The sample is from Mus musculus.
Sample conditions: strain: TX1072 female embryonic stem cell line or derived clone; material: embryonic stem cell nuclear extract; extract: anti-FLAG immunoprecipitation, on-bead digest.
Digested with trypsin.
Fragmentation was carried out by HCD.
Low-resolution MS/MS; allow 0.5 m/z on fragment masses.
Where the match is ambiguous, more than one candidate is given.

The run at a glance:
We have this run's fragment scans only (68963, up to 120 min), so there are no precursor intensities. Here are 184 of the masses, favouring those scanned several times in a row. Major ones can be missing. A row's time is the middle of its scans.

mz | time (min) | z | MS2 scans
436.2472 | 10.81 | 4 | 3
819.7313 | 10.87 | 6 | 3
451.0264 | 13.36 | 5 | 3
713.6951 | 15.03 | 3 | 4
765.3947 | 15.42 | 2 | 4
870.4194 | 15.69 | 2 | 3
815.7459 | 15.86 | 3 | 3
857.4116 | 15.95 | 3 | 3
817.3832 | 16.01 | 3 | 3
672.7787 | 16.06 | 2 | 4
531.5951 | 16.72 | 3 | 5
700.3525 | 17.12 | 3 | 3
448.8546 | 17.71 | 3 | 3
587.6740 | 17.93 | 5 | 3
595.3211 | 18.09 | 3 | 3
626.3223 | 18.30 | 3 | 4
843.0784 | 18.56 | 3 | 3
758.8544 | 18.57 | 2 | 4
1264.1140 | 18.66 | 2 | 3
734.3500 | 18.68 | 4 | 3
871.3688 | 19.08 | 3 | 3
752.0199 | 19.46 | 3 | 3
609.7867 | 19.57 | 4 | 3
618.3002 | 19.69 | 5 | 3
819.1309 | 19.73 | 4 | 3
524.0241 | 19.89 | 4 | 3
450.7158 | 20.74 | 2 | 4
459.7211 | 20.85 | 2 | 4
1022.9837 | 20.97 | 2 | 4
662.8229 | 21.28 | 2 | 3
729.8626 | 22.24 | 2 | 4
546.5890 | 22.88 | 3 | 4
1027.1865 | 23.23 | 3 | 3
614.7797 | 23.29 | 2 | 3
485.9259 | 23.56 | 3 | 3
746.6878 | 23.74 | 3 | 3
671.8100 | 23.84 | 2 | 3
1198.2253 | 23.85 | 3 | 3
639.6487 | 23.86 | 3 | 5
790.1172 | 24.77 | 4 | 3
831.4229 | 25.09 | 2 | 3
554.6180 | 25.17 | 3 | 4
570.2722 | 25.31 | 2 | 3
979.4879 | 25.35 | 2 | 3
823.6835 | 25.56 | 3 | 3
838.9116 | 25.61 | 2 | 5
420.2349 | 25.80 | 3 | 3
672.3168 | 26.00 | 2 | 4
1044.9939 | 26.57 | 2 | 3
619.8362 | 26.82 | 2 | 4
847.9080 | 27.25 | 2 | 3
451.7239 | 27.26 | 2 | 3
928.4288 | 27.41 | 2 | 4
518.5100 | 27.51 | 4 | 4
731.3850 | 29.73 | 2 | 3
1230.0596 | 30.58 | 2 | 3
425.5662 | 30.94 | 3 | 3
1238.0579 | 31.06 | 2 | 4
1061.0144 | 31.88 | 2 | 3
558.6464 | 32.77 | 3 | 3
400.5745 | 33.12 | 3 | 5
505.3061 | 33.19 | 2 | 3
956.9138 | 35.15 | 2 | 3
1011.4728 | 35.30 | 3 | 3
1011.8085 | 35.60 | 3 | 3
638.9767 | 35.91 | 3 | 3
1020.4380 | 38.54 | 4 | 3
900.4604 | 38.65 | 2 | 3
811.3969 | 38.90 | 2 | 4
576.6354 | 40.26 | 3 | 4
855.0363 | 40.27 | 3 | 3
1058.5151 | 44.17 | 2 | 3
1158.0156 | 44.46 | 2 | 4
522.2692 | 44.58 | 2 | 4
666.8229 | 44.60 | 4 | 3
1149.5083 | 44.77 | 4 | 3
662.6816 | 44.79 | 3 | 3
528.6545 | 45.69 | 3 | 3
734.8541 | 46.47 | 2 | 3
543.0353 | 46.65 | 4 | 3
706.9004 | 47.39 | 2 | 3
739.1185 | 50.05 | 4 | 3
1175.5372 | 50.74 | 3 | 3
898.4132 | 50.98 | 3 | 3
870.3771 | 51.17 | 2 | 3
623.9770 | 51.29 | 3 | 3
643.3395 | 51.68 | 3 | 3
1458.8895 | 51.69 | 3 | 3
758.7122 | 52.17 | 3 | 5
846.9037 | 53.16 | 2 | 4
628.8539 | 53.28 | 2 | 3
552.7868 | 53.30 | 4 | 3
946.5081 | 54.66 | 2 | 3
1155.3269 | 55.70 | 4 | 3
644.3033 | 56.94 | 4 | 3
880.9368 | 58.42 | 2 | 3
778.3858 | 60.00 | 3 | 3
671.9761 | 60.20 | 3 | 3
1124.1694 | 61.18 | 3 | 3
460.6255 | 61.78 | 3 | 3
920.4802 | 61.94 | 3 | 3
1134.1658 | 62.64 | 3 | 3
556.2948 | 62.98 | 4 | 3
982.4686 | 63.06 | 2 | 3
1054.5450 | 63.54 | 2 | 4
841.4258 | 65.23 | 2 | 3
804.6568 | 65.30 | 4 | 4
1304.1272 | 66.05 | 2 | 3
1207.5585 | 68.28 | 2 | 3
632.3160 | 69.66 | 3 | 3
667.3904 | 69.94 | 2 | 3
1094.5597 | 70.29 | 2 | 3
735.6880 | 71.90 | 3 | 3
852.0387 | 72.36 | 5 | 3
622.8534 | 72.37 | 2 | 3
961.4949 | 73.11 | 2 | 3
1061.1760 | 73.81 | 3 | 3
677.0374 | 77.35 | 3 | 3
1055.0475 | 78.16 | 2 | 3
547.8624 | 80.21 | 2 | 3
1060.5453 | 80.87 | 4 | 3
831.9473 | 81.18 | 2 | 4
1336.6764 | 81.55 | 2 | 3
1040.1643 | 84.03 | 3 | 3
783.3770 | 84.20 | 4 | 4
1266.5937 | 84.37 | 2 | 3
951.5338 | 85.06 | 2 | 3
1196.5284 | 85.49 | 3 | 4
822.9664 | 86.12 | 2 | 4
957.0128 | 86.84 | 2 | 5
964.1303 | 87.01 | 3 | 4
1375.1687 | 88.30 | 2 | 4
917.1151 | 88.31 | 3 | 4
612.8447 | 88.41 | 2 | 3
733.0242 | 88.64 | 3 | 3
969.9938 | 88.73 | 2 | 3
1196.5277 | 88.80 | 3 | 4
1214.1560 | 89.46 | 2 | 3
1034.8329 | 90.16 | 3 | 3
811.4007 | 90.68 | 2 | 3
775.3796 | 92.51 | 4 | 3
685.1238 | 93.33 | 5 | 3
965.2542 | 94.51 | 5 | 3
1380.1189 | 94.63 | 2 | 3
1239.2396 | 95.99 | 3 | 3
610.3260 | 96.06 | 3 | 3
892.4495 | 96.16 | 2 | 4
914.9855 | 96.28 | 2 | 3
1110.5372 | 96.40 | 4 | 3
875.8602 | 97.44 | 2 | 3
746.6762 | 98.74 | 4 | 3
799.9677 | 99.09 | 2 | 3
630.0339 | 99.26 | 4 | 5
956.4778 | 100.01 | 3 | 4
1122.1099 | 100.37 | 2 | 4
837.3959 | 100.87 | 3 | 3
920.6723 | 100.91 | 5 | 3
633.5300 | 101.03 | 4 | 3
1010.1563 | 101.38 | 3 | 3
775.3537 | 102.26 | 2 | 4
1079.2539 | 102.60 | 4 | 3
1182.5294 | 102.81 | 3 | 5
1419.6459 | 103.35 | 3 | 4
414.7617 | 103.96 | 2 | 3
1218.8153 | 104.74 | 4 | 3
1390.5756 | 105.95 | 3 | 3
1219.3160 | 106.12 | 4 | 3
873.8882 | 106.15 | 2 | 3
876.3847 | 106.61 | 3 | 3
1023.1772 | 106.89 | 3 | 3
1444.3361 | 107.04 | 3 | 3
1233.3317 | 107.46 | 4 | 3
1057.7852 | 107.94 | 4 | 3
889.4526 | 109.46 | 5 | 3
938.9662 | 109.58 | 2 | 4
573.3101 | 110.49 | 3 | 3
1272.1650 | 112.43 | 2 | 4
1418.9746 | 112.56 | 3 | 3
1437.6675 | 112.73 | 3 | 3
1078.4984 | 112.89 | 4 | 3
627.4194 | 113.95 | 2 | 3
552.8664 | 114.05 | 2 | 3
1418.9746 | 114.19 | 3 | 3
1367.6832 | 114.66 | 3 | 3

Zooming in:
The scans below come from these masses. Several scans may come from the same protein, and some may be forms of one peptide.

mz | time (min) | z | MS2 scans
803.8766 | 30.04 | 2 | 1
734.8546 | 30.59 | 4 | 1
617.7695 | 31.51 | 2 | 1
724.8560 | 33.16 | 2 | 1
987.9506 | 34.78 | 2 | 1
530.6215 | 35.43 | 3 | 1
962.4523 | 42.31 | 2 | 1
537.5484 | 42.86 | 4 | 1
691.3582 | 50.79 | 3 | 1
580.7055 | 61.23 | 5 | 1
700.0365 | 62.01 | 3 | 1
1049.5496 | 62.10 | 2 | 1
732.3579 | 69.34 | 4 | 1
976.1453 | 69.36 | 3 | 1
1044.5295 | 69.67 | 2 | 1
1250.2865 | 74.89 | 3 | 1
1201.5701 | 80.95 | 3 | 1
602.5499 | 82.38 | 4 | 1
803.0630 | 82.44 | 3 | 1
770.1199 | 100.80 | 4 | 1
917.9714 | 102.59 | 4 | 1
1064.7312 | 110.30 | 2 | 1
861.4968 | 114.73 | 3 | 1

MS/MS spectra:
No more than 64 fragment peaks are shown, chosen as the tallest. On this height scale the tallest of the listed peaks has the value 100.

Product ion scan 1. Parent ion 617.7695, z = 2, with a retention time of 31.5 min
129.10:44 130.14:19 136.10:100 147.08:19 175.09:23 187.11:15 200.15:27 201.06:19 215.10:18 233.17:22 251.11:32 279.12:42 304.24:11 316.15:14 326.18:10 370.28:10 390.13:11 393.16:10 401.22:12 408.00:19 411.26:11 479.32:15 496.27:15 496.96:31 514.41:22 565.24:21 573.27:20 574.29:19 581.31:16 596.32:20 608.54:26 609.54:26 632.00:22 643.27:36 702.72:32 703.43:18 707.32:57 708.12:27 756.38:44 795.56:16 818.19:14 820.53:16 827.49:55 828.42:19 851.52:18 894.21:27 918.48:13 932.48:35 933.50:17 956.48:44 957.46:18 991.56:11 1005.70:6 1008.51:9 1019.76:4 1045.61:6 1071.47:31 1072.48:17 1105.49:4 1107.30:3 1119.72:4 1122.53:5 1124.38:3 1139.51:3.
Putative IDs: {"YDEAIECYTK": "99%"}
From: RNA polymerase II-associated protein 3 (Rpap3, Q9D706)
Ion assignments:
- 147.08: y1
- 411.26: y3
- 643.27: y5
- 756.38: y6
- 827.49: y7
- 956.48: y8
- 1071.47: y9
- 279.12: b2
- 129.10: y1-H2O
- 496.27: y4-H2O
- 390.13: b3-H2O
- 251.11: a2
- 828.42: y7 isotope
- 957.46: y8 isotope
- 1072.48: y9 isotope

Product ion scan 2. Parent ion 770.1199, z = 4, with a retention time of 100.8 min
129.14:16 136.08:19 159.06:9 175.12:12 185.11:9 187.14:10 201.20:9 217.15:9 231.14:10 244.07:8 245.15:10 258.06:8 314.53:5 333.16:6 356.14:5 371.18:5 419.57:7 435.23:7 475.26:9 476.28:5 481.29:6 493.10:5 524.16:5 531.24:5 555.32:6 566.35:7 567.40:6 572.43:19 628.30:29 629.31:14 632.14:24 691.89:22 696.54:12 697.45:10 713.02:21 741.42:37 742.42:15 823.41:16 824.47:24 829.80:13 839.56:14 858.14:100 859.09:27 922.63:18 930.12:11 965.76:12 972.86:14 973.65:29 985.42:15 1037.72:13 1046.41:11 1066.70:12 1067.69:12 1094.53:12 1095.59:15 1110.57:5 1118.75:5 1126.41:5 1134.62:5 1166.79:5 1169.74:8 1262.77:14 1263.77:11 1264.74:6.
Putative IDs: {"HIDDFLPFFTEPEAGNFYTREDFLR isolated at M+1": "99%"}
From: OTU domain-containing protein 6A (Otud6a, Q6IE21)
Ion assignments:
- 175.12: y1
- 435.23: y3
- 858.14: y14^2+
- 572.43: y14^3+
- 922.63: y15^2+
- 972.86: y16^2+
- 1046.41: y17^2+
- 481.29: b4
- 628.30: b5
- 741.42: b6
- 371.18: b6^2+
- 985.42: b8
- 1037.72: y17-H2O^2+
- 136.08: imm. Y
- 629.31: b5 isotope
- 742.42: b6 isotope

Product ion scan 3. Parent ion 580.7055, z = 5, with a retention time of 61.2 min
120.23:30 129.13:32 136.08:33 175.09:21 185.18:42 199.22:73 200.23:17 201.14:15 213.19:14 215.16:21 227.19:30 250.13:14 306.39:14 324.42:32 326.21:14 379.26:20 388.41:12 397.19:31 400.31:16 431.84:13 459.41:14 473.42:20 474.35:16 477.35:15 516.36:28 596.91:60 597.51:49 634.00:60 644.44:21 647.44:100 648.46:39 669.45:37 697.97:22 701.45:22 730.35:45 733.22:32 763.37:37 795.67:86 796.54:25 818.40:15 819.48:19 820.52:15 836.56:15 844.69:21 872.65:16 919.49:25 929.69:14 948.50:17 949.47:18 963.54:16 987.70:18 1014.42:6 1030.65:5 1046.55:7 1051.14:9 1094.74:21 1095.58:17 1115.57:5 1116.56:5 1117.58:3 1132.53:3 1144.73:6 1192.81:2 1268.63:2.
Putative IDs: {"LLAAFPVSKDDAPERLYVDSTHELGR": "90%"}
From: Pleckstrin homology domain containing, family G (with RhoGef domain) member 1 (Plekhg1, A0A5F8MPP0)
Ion assignments:
- 175.09: y1
- 306.39: y5^2+
- 836.56: y14^2+
- 763.37: y20^3+
- 1192.81: y21^2+
- 795.67: y21^3+
- 844.69: y22^3+
- 227.19: b2
- 516.36: b5
- 215.16: y2-NH3
- 199.22: a2
- 400.31: y7^2+ or b8^2+
- 701.45: y18^3+ or b19^3+
- 730.35: y19^3+ or b20^3+
- 929.69: y16^2+ or y25^3+
- 1051.14: y18^2+ or b19^2+
- 1094.74: y19^2+ or b20^2+
- 120.23: imm. F
- 136.08: imm. Y

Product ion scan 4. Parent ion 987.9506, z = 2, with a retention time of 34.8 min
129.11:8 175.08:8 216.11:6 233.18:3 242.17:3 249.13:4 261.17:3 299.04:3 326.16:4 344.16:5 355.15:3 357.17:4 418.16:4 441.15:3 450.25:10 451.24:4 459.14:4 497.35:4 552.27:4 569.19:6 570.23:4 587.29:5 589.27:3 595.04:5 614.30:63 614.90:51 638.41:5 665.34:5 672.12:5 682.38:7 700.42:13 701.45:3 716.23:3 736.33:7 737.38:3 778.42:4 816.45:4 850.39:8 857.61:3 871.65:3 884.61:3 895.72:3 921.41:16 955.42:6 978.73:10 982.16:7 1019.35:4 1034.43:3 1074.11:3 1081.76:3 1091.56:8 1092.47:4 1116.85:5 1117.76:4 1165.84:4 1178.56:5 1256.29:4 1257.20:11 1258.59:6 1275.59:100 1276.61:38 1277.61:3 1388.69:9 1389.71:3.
Putative IDs: {"GASQQDLPSGLANSCQQDR": "95%"}
From: Pleckstrin homology domain containing, family G (with RhoGef domain) member 1 (Plekhg1, A0A5F8MPP0)
Ion assignments:
- 175.08: y1
- 418.16: y3
- 736.33: y6
- 850.39: y7
- 921.41: y8
- 1034.43: y9
- 1091.56: y10
- 1178.56: y11
- 1275.59: y12
- 638.41: y12^2+
- 1388.69: y13
- 816.45: y15^2+
- 129.11: b2
- 216.11: b3
- 344.16: b4
- 587.29: b6
- 700.42: b7
- 1258.59: y12-NH3
- 326.16: b4-H2O
- 569.19: b6-H2O
- 682.38: b7-H2O
- 978.73: precursor-H2O^2+
- 701.45: b7 isotope
- 737.38: y6 isotope
- 1092.47: y10 isotope
- 1276.61: y12 isotope
- 1389.71: y13 isotope

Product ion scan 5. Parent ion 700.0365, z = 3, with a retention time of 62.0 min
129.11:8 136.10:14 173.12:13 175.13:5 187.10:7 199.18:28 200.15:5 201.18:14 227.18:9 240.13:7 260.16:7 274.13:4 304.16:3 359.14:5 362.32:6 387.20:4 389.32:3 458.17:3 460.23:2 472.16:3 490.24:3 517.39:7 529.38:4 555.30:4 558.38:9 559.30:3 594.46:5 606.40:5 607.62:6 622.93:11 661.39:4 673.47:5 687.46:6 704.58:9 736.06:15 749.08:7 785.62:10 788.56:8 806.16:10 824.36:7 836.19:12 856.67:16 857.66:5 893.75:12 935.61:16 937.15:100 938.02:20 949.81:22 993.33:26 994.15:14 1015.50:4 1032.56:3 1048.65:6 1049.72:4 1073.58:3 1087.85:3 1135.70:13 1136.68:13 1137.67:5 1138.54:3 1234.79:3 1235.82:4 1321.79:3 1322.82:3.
Putative IDs: {"LSGETDSSSVSIFTGIKELK": "99%"}
From: Alpha-catulin (Ctnnal1, O88327)
Ion assignments:
- 260.16: y2
- 389.32: y3
- 517.39: y4
- 687.46: y6
- 788.56: y7
- 935.61: y8
- 1048.65: y9
- 1135.70: y10
- 1234.79: y11
- 1321.79: y12
- 661.39: y12^2+
- 806.16: y15^2+
- 856.67: y16^2+
- 949.81: y18^2+
- 993.33: y19^2+
- 201.18: b2
- 387.20: b4
- 129.11: y1-H2O
- 240.13: b3-H2O
- 1032.56: b11-H2O
- 173.12: a2
- 1049.72: y9 isotope
- 1322.82: y12 isotope

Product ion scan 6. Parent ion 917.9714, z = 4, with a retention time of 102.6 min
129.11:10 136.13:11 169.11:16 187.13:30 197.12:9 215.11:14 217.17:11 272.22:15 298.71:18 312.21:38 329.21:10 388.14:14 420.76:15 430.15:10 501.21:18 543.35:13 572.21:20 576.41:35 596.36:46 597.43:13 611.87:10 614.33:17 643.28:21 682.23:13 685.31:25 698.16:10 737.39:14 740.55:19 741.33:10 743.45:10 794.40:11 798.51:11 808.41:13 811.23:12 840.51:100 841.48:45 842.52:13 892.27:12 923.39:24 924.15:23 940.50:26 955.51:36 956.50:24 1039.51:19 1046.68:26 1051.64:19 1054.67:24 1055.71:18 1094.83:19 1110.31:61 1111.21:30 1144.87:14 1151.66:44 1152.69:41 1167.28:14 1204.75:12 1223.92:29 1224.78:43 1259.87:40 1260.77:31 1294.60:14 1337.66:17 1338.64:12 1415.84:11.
Putative IDs: {"TLNVNSLLHIVGHGDFQMNQIDAPVDPFPLNPR": "99%"}
From: Pre-rRNA-processing protein TSR1 homolog (Tsr1, Q5SWD9)
Ion assignments:
- 272.22: y2
- 596.36: y5
- 298.71: y5^2+
- 743.45: y6
- 840.51: y7
- 420.76: y7^2+
- 955.51: y8
- 1054.67: y9
- 1151.66: y10
- 576.41: y10^2+
- 611.87: y11^2+
- 1337.66: y12
- 215.11: b2
- 329.21: b3
- 923.39: b17^2+
- 1110.31: b20^2+
- 740.55: b20^3+
- 1259.87: b23^2+
- 197.12: b2-H2O
- 312.21: b3-NH3
- 187.13: a2
- 1204.75: b11 or y21^2+
- 597.43: y5 isotope
- 841.48: y7 isotope
- 956.50: y8 isotope
- 1055.71: y9 isotope
- 1338.64: y12 isotope

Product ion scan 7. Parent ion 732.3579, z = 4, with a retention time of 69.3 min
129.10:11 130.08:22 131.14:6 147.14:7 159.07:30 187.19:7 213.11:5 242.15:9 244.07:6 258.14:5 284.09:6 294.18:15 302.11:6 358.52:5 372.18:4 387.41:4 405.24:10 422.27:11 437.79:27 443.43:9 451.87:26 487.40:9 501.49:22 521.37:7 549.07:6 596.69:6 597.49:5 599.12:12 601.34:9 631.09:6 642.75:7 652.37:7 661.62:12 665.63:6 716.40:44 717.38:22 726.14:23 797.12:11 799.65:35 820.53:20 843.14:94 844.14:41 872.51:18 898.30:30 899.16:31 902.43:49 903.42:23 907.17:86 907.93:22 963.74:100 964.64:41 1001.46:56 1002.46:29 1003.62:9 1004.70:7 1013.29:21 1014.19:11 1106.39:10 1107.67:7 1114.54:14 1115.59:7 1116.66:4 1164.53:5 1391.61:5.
Putative IDs: {"SRQTQDWVLQSFEETRDPAMVQFK": "99%"}
From: Cingulin (Cgn, P59242)
Ion assignments:
- 147.14: y1
- 294.18: y2
- 422.27: y3
- 521.37: y4
- 652.37: y5
- 820.53: y7
- 661.62: y11^2+
- 726.14: y12^2+
- 799.65: y13^2+
- 843.14: y14^2+
- 907.17: y15^2+
- 963.74: y16^2+
- 642.75: y16^3+
- 1013.29: y17^2+
- 1106.39: y18^2+
- 244.07: b2
- 372.18: b3
- 601.34: b5
- 716.40: b6
- 902.43: b7
- 451.87: b7^2+
- 1001.46: b8
- 501.49: b8^2+
- 1114.54: b9
- 665.63: b11^2+
- 129.10: y1-H2O
- 130.08: y1-NH3
- 405.24: y3-NH3
- 159.07: imm. W
- 717.38: b6 isotope
- 903.42: b7 isotope
- 1002.46: b8 isotope
- 1115.59: b9 isotope

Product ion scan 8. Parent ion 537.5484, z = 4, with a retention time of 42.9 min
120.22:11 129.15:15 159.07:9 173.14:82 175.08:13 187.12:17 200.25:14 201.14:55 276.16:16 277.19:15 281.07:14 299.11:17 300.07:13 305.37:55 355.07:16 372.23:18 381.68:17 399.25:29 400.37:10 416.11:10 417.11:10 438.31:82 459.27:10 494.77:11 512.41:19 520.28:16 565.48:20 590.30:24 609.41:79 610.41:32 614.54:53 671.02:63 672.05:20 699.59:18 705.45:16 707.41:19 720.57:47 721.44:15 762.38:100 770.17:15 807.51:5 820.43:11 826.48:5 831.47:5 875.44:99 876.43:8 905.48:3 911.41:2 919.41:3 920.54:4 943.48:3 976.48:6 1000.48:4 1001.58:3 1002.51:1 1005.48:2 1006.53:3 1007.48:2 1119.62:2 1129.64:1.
Putative IDs: {"[Gln->pyro-Glu]-QLGSKDGPPHQVLVVPLHSR": "90%"}
From: Pre-rRNA-processing protein TSR1 homolog (Tsr1, Q5SWD9)
Ion assignments:
- 175.08: y1
- 399.25: y3
- 200.25: y3^2+
- 512.41: y4
- 609.41: y5
- 305.37: y5^2+
- 355.07: y6^2+
- 807.51: y7
- 920.54: y8
- 1000.48: b10
- 614.54: b12^2+
- 671.02: b13^2+
- 720.57: b14^2+
- 770.17: b15^2+
- 875.44: b17^2+
- 943.48: b18^2+
- 400.37: y3 isotope
- 610.41: y5 isotope

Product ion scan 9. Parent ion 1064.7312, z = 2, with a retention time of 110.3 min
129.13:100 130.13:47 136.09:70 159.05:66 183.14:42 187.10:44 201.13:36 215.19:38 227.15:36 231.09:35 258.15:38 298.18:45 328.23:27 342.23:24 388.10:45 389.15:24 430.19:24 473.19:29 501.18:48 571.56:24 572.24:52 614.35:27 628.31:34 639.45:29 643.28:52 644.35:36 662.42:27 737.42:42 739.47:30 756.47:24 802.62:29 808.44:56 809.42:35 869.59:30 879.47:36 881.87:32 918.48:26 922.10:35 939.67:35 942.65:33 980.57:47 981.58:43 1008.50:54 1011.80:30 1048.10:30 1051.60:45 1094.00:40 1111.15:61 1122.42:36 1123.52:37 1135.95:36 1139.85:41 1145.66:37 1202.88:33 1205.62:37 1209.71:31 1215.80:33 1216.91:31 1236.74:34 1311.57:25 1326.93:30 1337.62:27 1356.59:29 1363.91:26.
Putative IDs: unassigned

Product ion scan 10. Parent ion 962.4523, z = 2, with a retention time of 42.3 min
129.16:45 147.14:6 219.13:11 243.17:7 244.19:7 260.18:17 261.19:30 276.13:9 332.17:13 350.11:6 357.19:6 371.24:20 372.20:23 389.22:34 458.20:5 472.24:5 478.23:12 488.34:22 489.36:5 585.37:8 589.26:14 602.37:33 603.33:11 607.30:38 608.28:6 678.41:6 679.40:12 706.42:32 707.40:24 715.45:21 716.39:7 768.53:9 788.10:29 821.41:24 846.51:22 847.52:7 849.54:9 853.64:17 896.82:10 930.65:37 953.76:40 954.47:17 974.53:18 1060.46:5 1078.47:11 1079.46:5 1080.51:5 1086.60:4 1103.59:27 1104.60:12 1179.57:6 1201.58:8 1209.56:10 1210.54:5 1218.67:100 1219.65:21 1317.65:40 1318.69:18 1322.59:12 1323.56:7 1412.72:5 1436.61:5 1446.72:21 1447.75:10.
Putative IDs: {"MSMKEVDEQMLNVQNK": "99%"}
From: Tubulin beta-5 chain (Tubb5, P99024) (or a close relative)
Ion assignments:
- 147.14: y1
- 261.19: y2
- 389.22: y3
- 488.34: y4
- 602.37: y5
- 715.45: y6
- 846.51: y7
- 974.53: y8
- 1103.59: y9
- 1218.67: y10
- 1317.65: y11
- 1446.72: y12
- 788.10: y13^2+
- 853.64: y14^2+
- 896.82: y15^2+
- 219.13: b2
- 350.11: b3
- 478.23: b4
- 607.30: b5
- 706.42: b6
- 821.41: b7
- 1078.47: b9
- 1209.56: b10
- 1322.59: b11
- 1436.61: b12
- 768.53: b13^2+
- 129.16: y1-H2O
- 243.17: y2-H2O
- 244.19: y2-NH3
- 371.24: y3-H2O
- 372.20: y3-NH3
- 585.37: y5-NH3
- 1086.60: y9-NH3
- 1201.58: y10-NH3
- 332.17: b3-H2O
- 589.26: b5-H2O
- 1060.46: b9-H2O
- 678.41: a6
- 953.76: precursor-H2O^2+
- 489.36: y4 isotope
- 603.33: y5 isotope
- 608.28: b5 isotope
- 716.39: y6 isotope
- 847.52: y7 isotope
- 1079.46: b9 isotope
- 1104.60: y9 isotope
- 1210.54: b10 isotope
- 1219.65: y10 isotope
- 1318.69: y11 isotope
- 1323.56: b11 isotope
- 1447.75: y12 isotope

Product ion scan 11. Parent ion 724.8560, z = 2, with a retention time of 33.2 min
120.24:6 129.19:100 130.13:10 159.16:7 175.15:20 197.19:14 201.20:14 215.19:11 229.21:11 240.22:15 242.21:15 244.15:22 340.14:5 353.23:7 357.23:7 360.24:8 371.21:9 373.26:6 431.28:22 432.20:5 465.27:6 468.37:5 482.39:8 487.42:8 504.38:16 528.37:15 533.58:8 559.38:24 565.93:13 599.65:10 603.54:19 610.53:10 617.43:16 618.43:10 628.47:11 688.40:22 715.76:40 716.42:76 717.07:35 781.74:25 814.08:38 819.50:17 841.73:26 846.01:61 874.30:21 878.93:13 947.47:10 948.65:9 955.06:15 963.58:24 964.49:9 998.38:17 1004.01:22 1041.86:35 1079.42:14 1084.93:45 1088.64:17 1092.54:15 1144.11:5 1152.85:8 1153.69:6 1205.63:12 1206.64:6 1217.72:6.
Putative IDs: {"QDLECDKISLER": "99%"}
From: Cingulin (Cgn, P59242) (or a close relative)
Ion assignments:
- 175.15: y1
- 504.38: y4
- 617.43: y5
- 373.26: y6^2+
- 963.58: y8
- 482.39: y8^2+
- 1092.54: y9
- 1205.63: y10
- 603.54: y10^2+
- 244.15: b2
- 357.23: b3
- 487.42: y4-NH3
- 340.14: b3-NH3
- 468.37: b4-H2O
- 715.76: precursor-H2O^2+
- 964.49: y8 isotope
- 1206.64: y10 isotope

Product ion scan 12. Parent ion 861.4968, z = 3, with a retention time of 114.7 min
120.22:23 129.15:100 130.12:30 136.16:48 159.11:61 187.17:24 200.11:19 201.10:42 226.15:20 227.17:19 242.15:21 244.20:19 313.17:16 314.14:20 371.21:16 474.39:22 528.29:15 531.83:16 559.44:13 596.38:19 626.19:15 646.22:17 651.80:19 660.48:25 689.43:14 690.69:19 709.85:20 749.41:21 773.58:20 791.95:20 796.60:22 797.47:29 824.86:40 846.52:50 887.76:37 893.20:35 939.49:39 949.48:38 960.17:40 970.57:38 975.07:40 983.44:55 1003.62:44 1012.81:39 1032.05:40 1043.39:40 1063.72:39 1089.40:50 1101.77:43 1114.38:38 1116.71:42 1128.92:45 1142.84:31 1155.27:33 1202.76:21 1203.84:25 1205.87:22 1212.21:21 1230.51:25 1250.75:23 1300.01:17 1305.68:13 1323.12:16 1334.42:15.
Putative IDs: unidentified

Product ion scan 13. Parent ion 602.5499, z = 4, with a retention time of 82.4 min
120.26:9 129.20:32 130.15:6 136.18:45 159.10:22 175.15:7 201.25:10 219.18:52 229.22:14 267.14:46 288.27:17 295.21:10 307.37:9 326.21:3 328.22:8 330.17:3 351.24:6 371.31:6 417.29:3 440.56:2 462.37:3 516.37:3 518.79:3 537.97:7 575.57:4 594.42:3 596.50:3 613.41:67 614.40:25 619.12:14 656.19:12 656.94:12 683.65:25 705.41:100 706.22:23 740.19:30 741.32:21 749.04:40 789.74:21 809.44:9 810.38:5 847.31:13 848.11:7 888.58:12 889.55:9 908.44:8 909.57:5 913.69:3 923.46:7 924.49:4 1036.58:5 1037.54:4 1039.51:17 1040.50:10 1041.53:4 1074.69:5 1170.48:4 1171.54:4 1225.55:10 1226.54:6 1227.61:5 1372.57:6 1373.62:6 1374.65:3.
Putative IDs: {"YMFFNREDVMWFKPVELR": "99%"}
From: Pre-rRNA-processing protein TSR1 homolog (Tsr1, Q5SWD9)
Ion assignments:
- 175.15: y1
- 288.27: y2
- 417.29: y3
- 516.37: y4
- 613.41: y5
- 307.37: y5^2+
- 371.31: y6^2+
- 888.58: y7
- 1074.69: y8
- 537.97: y8^2+
- 656.19: y15^3+
- 705.41: y16^3+
- 749.04: y17^3+
- 295.21: b2
- 594.42: y9-H2O^2+
- 267.14: a2
- 120.26: imm. F
- 136.18: imm. Y
- 159.10: imm. W
- 614.40: y5 isotope
- 889.55: y7 isotope

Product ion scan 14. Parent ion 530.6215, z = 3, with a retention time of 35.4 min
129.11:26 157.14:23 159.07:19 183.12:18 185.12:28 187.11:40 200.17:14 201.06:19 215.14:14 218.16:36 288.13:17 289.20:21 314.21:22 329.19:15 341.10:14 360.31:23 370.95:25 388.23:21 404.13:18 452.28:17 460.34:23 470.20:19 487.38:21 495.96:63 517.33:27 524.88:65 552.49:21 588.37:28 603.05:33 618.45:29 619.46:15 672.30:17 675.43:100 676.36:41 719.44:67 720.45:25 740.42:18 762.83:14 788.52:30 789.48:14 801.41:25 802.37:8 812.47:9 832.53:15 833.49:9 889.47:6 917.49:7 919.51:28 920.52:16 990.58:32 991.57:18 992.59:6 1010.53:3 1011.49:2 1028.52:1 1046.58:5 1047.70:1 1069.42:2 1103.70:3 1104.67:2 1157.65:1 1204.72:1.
Putative IDs: {"QAGETIASLTDVTKR": "99%"}
From: Alpha-catulin (Ctnnal1, O88327)
Ion assignments:
- 404.13: y3
- 618.45: y5
- 719.44: y6
- 360.31: y6^2+
- 832.53: y7
- 919.51: y8
- 460.34: y8^2+
- 990.58: y9
- 495.96: y9^2+
- 1103.70: y10
- 552.49: y10^2+
- 1204.72: y11
- 603.05: y11^2+
- 200.17: b2
- 157.14: y1-H2O
- 183.12: b2-NH3
- 470.20: b5-NH3
- 740.42: b8-H2O
- 370.95: b8-H2O^2+
- 524.88: precursor-H2O^3+
- 619.46: y5 isotope
- 720.45: y6 isotope
- 833.49: y7 isotope
- 920.52: y8 isotope
- 991.57: y9 isotope
- 1104.67: y10 isotope

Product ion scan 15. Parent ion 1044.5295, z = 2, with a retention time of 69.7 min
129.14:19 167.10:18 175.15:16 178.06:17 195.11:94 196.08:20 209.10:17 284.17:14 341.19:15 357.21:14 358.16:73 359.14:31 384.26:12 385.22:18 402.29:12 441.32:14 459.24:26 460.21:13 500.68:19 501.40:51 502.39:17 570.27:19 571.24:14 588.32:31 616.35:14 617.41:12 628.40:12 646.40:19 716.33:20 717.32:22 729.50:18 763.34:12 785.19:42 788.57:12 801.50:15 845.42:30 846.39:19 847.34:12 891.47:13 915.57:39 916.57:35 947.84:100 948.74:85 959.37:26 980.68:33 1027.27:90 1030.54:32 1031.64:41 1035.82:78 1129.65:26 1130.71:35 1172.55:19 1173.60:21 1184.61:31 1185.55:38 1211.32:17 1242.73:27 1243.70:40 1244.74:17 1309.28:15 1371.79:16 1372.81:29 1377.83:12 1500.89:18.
Putative IDs: no reliable match

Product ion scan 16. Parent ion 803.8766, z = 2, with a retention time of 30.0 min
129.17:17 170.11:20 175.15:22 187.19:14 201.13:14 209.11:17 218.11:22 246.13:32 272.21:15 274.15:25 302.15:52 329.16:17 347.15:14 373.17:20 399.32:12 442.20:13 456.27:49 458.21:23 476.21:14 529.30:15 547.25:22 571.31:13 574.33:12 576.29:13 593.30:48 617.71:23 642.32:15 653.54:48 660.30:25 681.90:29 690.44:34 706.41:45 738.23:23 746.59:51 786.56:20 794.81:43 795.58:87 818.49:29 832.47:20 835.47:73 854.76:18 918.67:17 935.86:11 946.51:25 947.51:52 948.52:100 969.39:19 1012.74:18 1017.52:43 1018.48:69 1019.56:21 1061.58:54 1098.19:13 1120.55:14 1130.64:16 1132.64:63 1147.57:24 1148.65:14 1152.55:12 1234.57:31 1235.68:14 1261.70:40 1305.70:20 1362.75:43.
Putative IDs: {"DWASEAEKNSGGLSR": "99%"}
From: Cingulin (Cgn, P59242)
Ion assignments:
- 175.15: y1
- 576.29: y6
- 690.44: y7
- 818.49: y8
- 947.51: y9
- 1018.48: y10
- 1147.57: y11
- 574.33: y11^2+
- 1234.57: y12
- 1305.70: y13
- 653.54: y13^2+
- 746.59: y14^2+
- 302.15: b2
- 373.17: b3
- 660.30: b6
- 442.20: b4-H2O
- 571.31: b5-H2O
- 642.32: b6-H2O
- 274.15: a2
- 794.81: precursor-H2O^2+
- 1019.56: y10 isotope
- 1148.65: y11 isotope
- 1235.68: y12 isotope

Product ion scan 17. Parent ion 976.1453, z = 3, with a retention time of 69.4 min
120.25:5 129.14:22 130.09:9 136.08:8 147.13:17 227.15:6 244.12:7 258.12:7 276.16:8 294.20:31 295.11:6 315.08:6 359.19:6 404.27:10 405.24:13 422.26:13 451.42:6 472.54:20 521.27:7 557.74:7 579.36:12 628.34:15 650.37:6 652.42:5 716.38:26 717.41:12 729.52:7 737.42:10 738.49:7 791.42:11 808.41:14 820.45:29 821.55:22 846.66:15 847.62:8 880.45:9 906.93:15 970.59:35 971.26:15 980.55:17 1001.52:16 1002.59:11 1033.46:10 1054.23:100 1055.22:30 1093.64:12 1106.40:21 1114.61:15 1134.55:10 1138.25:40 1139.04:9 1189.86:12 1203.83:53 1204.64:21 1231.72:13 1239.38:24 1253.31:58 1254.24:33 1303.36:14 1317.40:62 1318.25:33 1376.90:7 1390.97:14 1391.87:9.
The same neutral mass as scan 7, in a different charge state and at about the same time. Shared peaks include scan 7's y1, y2, y3, y4, y5, y7, y15^2+ and y18^2+.
Putative IDs: {"SRQTQDWVLQSFEETRDPAMVQFK": "99%"}
From: Cingulin (Cgn, P59242)
Ion assignments:
- 147.13: y1
- 294.20: y2
- 422.26: y3
- 521.27: y4
- 652.42: y5
- 820.45: y7
- 906.93: y15^2+
- 1106.40: y18^2+
- 244.12: b2
- 716.38: b6
- 1001.52: b8
- 1114.61: b9
- 557.74: b9^2+
- 1054.23: b17^2+
- 1138.25: b19^2+
- 1203.83: b20^2+
- 1253.31: b21^2+
- 1317.40: b22^2+
- 1390.97: b23^2+
- 129.14: y1-H2O
- 276.16: y2-H2O
- 404.27: y3-H2O
- 405.24: y3-NH3
- 227.15: b2-NH3
- 1093.64: b18-H2O^2+
- 120.25: imm. F
- 717.41: b6 isotope
- 1002.59: b8 isotope

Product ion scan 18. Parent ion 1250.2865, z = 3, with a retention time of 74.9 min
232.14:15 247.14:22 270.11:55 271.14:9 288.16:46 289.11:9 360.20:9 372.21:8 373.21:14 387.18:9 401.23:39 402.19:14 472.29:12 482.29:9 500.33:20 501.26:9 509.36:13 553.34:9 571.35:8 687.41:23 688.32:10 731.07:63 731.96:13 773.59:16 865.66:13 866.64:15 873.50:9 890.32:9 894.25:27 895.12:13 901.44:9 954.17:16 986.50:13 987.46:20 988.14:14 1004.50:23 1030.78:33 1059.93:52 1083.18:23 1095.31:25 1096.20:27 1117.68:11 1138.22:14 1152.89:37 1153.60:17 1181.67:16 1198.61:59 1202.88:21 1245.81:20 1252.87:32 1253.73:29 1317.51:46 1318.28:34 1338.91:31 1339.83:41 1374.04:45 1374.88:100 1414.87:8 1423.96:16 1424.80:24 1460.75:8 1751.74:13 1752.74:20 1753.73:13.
Putative IDs: {"VFIEETGNLIETVDAPDSSATVPESDRATAAVGTGTK": "90%"}
From: RNA polymerase II-associated protein 3 (Rpap3, Q9D706)
Ion assignments:
- 232.14: y5^2+
- 1460.75: y15
- 731.07: y15^2+
- 866.64: y18^2+
- 1059.93: y22^2+
- 1095.31: y23^2+
- 1152.89: y24^2+
- 1252.87: y26^2+
- 1317.51: y27^2+
- 1374.04: y28^2+
- 247.14: b2
- 360.20: b3
- 890.32: b8
- 1245.81: b11
- 288.16: y3-NH3
- 687.41: y8-NH3
- 873.50: b8-NH3
- 986.50: b9-NH3
- 1751.74: b35^2+ or y35^2+
- 688.32: y8-NH3 isotope

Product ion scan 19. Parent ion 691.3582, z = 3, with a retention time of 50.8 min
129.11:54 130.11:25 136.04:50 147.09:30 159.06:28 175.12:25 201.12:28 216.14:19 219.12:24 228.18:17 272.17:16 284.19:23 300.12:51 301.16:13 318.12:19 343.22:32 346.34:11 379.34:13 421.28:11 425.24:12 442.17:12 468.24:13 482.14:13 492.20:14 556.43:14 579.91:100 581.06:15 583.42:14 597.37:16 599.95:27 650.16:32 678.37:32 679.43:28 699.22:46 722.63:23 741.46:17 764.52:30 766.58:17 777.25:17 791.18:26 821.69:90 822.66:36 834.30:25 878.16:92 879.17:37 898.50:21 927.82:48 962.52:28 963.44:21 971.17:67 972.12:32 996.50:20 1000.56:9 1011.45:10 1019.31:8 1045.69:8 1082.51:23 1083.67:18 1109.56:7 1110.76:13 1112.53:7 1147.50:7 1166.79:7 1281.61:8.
Putative IDs: {"MSVLNMVVSRNPGNTEPVK": "99%"}
From: Pre-rRNA-processing protein TSR1 homolog (Tsr1, Q5SWD9)
Ion assignments:
- 147.09: y1
- 343.22: y3
- 421.28: y8^2+
- 556.43: y10^2+
- 599.95: y11^2+
- 699.22: y13^2+
- 764.52: y14^2+
- 821.69: y15^2+
- 878.16: y16^2+
- 927.82: y17^2+
- 971.17: y18^2+
- 219.12: b2
- 318.12: b3
- 129.11: y1-H2O
- 228.18: y2-H2O
- 201.12: b2-H2O
- 300.12: b3-H2O
- 741.46: b14-H2O^2+

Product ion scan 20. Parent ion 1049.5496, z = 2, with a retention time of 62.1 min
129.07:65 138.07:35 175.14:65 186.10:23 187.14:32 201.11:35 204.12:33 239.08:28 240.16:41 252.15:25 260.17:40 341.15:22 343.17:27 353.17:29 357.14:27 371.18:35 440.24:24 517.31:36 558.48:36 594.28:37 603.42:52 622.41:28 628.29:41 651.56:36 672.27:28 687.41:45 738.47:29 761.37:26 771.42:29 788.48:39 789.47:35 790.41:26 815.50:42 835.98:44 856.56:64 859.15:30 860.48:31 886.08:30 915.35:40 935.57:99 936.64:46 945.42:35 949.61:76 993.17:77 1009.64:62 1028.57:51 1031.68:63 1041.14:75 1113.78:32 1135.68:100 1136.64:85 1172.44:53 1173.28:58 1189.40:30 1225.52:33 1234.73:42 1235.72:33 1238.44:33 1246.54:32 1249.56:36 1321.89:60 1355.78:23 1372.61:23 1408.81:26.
Same neutral mass as scan 5, at another charge and at about the same time. Recurring here: scan 5's y7, y8, y10, y11, y12, y16^2+, y18^2+ and y19^2+.
Putative IDs: {"LSGETDSSSVSIFTGIKELK": "99%"}
From: Alpha-catulin (Ctnnal1, O88327)
Ion assignments:
- 260.17: y2
- 517.31: y4
- 687.41: y6
- 788.48: y7
- 935.57: y8
- 1135.68: y10
- 1234.73: y11
- 1321.89: y12
- 1408.81: y13
- 856.56: y16^2+
- 949.61: y18^2+
- 993.17: y19^2+
- 201.11: b2
- 129.07: y1-H2O
- 771.42: y7-NH3
- 240.16: b3-H2O
- 672.27: b7-H2O
- 945.42: b10-H2O
- 936.64: y8 isotope
- 1136.64: y10 isotope
- 1235.72: y11 isotope

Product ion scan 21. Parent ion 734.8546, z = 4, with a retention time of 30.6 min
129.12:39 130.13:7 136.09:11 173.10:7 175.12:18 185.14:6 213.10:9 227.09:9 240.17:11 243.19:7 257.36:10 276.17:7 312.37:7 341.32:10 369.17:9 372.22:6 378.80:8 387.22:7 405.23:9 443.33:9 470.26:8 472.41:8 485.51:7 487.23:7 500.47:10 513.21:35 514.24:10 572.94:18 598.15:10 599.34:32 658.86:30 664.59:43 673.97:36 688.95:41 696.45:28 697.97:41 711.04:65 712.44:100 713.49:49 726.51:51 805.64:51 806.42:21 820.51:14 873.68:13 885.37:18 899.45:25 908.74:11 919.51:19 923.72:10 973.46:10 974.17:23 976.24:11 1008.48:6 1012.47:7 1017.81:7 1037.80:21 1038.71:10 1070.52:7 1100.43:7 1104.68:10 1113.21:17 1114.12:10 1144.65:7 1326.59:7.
Putative IDs: {"KEEIVIPFNKEPDAPENTENEGSGHR": "99%"}
From: Uncharacterized protein C9orf85 homolog (Q9CQ90)
Ion assignments:
- 175.12: y1
- 312.37: y2
- 369.17: y3
- 513.21: y5
- 257.36: y5^2+
- 378.80: y7^2+
- 885.37: y8
- 443.33: y8^2+
- 1100.43: y10
- 1326.59: y12
- 805.64: y15^2+
- 1113.21: y20^2+
- 387.22: b3
- 599.34: b5
- 712.44: b6
- 405.23: b7^2+
- 1070.52: b9
- 664.59: b11^2+
- 976.24: b17^2+
- 240.17: b2-H2O
- 514.24: y5 isotope
- 713.49: b6 isotope

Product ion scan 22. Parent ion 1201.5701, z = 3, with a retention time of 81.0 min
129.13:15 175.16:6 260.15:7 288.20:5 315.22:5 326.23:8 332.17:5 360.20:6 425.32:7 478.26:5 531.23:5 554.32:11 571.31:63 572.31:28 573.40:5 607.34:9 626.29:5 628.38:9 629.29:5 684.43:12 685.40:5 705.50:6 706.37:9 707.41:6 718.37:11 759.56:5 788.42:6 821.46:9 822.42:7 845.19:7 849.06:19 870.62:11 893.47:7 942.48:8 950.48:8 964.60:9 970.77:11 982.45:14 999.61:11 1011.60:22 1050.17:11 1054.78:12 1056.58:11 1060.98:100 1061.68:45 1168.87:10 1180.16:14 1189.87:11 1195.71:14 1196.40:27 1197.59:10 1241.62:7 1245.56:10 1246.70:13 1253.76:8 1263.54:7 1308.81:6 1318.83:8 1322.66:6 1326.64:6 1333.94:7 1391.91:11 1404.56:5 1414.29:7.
Putative IDs: {"MSMKEVDEQMLNVQN[Deamidated]KNSSYFVEWIPNNVK": "35%", "MSMKEVDEQMLNVQNKN[Deamidated]SSYFVEWIPNNVK": "25%", "MSMKEVDEQMLNVQ[Deamidated]NKNSSYFVEWIPNNVK": "20%", "MSMKEVDEQMLN[Deamidated]VQNKNSSYFVEWIPNNVK": "10%"}
From: Tubulin beta-5 chain (Tubb5, P99024) (or a close relative)
Ion assignments (top candidate):
- 360.20: y3
- 571.31: y5
- 684.43: y6
- 870.62: y7
- 999.61: y8
- 1245.56: y10
- 849.06: y14^2+
- 970.77: y16^2+
- 1263.54: y21^2+
- 1391.91: y23^2+
- 478.26: b4
- 607.34: b5
- 706.37: b6
- 821.46: b7
- 950.48: b8
- 1322.66: b11
- 1054.78: b18^2+
- 129.13: y1-H2O
- 554.32: y5-NH3
- 982.45: y8-NH3
- 332.17: b3-H2O
- 1195.71: precursor-H2O^3+
- 572.31: y5 isotope
- 685.40: y6 isotope

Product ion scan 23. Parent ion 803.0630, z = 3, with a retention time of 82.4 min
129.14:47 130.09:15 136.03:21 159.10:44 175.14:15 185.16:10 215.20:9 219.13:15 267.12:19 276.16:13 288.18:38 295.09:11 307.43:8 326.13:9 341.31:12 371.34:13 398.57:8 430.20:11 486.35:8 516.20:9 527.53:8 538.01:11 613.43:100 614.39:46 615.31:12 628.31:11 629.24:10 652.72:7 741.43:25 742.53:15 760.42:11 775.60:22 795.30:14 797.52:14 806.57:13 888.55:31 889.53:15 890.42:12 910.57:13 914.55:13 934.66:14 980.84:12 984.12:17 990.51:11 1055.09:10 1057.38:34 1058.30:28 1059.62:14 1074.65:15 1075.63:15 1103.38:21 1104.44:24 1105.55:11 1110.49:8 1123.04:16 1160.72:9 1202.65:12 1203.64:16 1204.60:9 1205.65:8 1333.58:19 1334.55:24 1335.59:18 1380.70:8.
Same neutral mass as scan 13, at another charge and at about the same time. Recurring here: that scan's y2, y4, y5, y5^2+, y6^2+, y7, y8 and y8^2+.
Putative IDs: {"YMFFNREDVMWFKPVELR": "99%"}
From: Pre-rRNA-processing protein TSR1 homolog (Tsr1, Q5SWD9)
Ion assignments:
- 175.14: y1
- 288.18: y2
- 516.20: y4
- 613.43: y5
- 307.43: y5^2+
- 741.43: y6
- 371.34: y6^2+
- 888.55: y7
- 1074.65: y8
- 538.01: y8^2+
- 652.72: y10^2+
- 1057.38: y16^2+
- 1123.04: y17^2+
- 295.09: b2
- 430.20: b6^2+
- 1103.38: b8
- 1202.65: b9
- 1333.58: b10
- 760.42: b11^2+
- 267.12: a2
- 136.03: imm. Y
- 159.10: imm. W
- 614.39: y5 isotope
- 742.53: y6 isotope
- 889.53: y7 isotope

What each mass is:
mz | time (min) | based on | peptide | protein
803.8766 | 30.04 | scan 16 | DWASEAEKNSGGLSR | Cgn
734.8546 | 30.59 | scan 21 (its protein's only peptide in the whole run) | KEEIVIPFNKEPDAPENTENEGSGHR | Uncharacterized protein C9orf85 homolog (Q9CQ90) (rests on one peptide)
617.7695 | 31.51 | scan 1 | YDEAIECYTK | Rpap3
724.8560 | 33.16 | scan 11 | QDLECDKISLER | Cgn (or a close relative)
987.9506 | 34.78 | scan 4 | GASQQDLPSGLANSCQQDR | Plekhg1
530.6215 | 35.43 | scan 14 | QAGETIASLTDVTKR | Ctnnal1
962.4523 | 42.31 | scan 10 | MSMKEVDEQMLNVQNK | Tubb5 (or a close relative)
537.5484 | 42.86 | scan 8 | [Gln->pyro-Glu]-QLGSKDGPPHQVLVVPLHSR | Tsr1
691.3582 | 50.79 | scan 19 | MSVLNMVVSRNPGNTEPVK | Tsr1
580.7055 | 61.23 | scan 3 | LLAAFPVSKDDAPERLYVDSTHELGR | Plekhg1
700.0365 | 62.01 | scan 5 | LSGETDSSSVSIFTGIKELK | Ctnnal1
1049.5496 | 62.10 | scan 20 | LSGETDSSSVSIFTGIKELK | Ctnnal1
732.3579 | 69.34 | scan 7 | SRQTQDWVLQSFEETRDPAMVQFK | Cgn
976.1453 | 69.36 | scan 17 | SRQTQDWVLQSFEETRDPAMVQFK | Cgn
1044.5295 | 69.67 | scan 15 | not assigned | -
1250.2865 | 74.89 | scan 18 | VFIEETGNLIETVDAPDSSATVPESDRATAAVGTGTK | Rpap3
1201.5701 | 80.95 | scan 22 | MSMKEVDEQMLNVQN[Deamidated]KNSSYFVEWIPNNVK (site uncertain) | Tubb5 (or a close relative)
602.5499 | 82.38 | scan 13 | YMFFNREDVMWFKPVELR | Tsr1
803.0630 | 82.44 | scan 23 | YMFFNREDVMWFKPVELR | Tsr1
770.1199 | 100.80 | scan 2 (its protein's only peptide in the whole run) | HIDDFLPFFTEPEAGNFYTREDFLR isolated at M+1 | Otud6a (rests on one peptide)
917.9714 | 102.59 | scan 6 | TLNVNSLLHIVGHGDFQMNQIDAPVDPFPLNPR | Tsr1
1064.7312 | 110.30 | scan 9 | not assigned | -
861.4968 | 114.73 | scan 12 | not assigned | -

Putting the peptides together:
- Scans 1 and 18: 2 peptides of RNA polymerase II-associated protein 3 (Rpap3, Q9D706). These scans cover residues 150-159 and 436-472 of its 660 residues.
- Scans 3 and 4: 2 peptides of Pleckstrin homology domain containing, family G (with RhoGef domain) member 1 (Plekhg1, A0A5F8MPP0). These scans cover residues 942-967 and 1302-1320 of its 1465 residues.
- Scans 5, 14 and 20: 2 peptides of Alpha-catulin (Ctnnal1, O88327). These scans cover residues 108-122 and 280-299 of its 731 residues.
- Scans 6, 8, 13, 19 and 23: 4 peptides of Pre-rRNA-processing protein TSR1 homolog (Tsr1, Q5SWD9). These scans cover residues 74-93, 282-314, 590-608 and 714-731 of its 803 residues.
- Scans 7, 11, 16 and 17: 3 peptides of Cingulin (Cgn, P59242). These scans cover residues 258-281, 884-898 and 1002-1013 of its 1191 residues. 1 of the peptides could also come from a close relative.
- Scans 10 and 22: 2 peptides of Tubulin beta-5 chain (Tubb5, P99024). These scans cover residues 321-350 of its 444 residues. Each could also come from a close relative.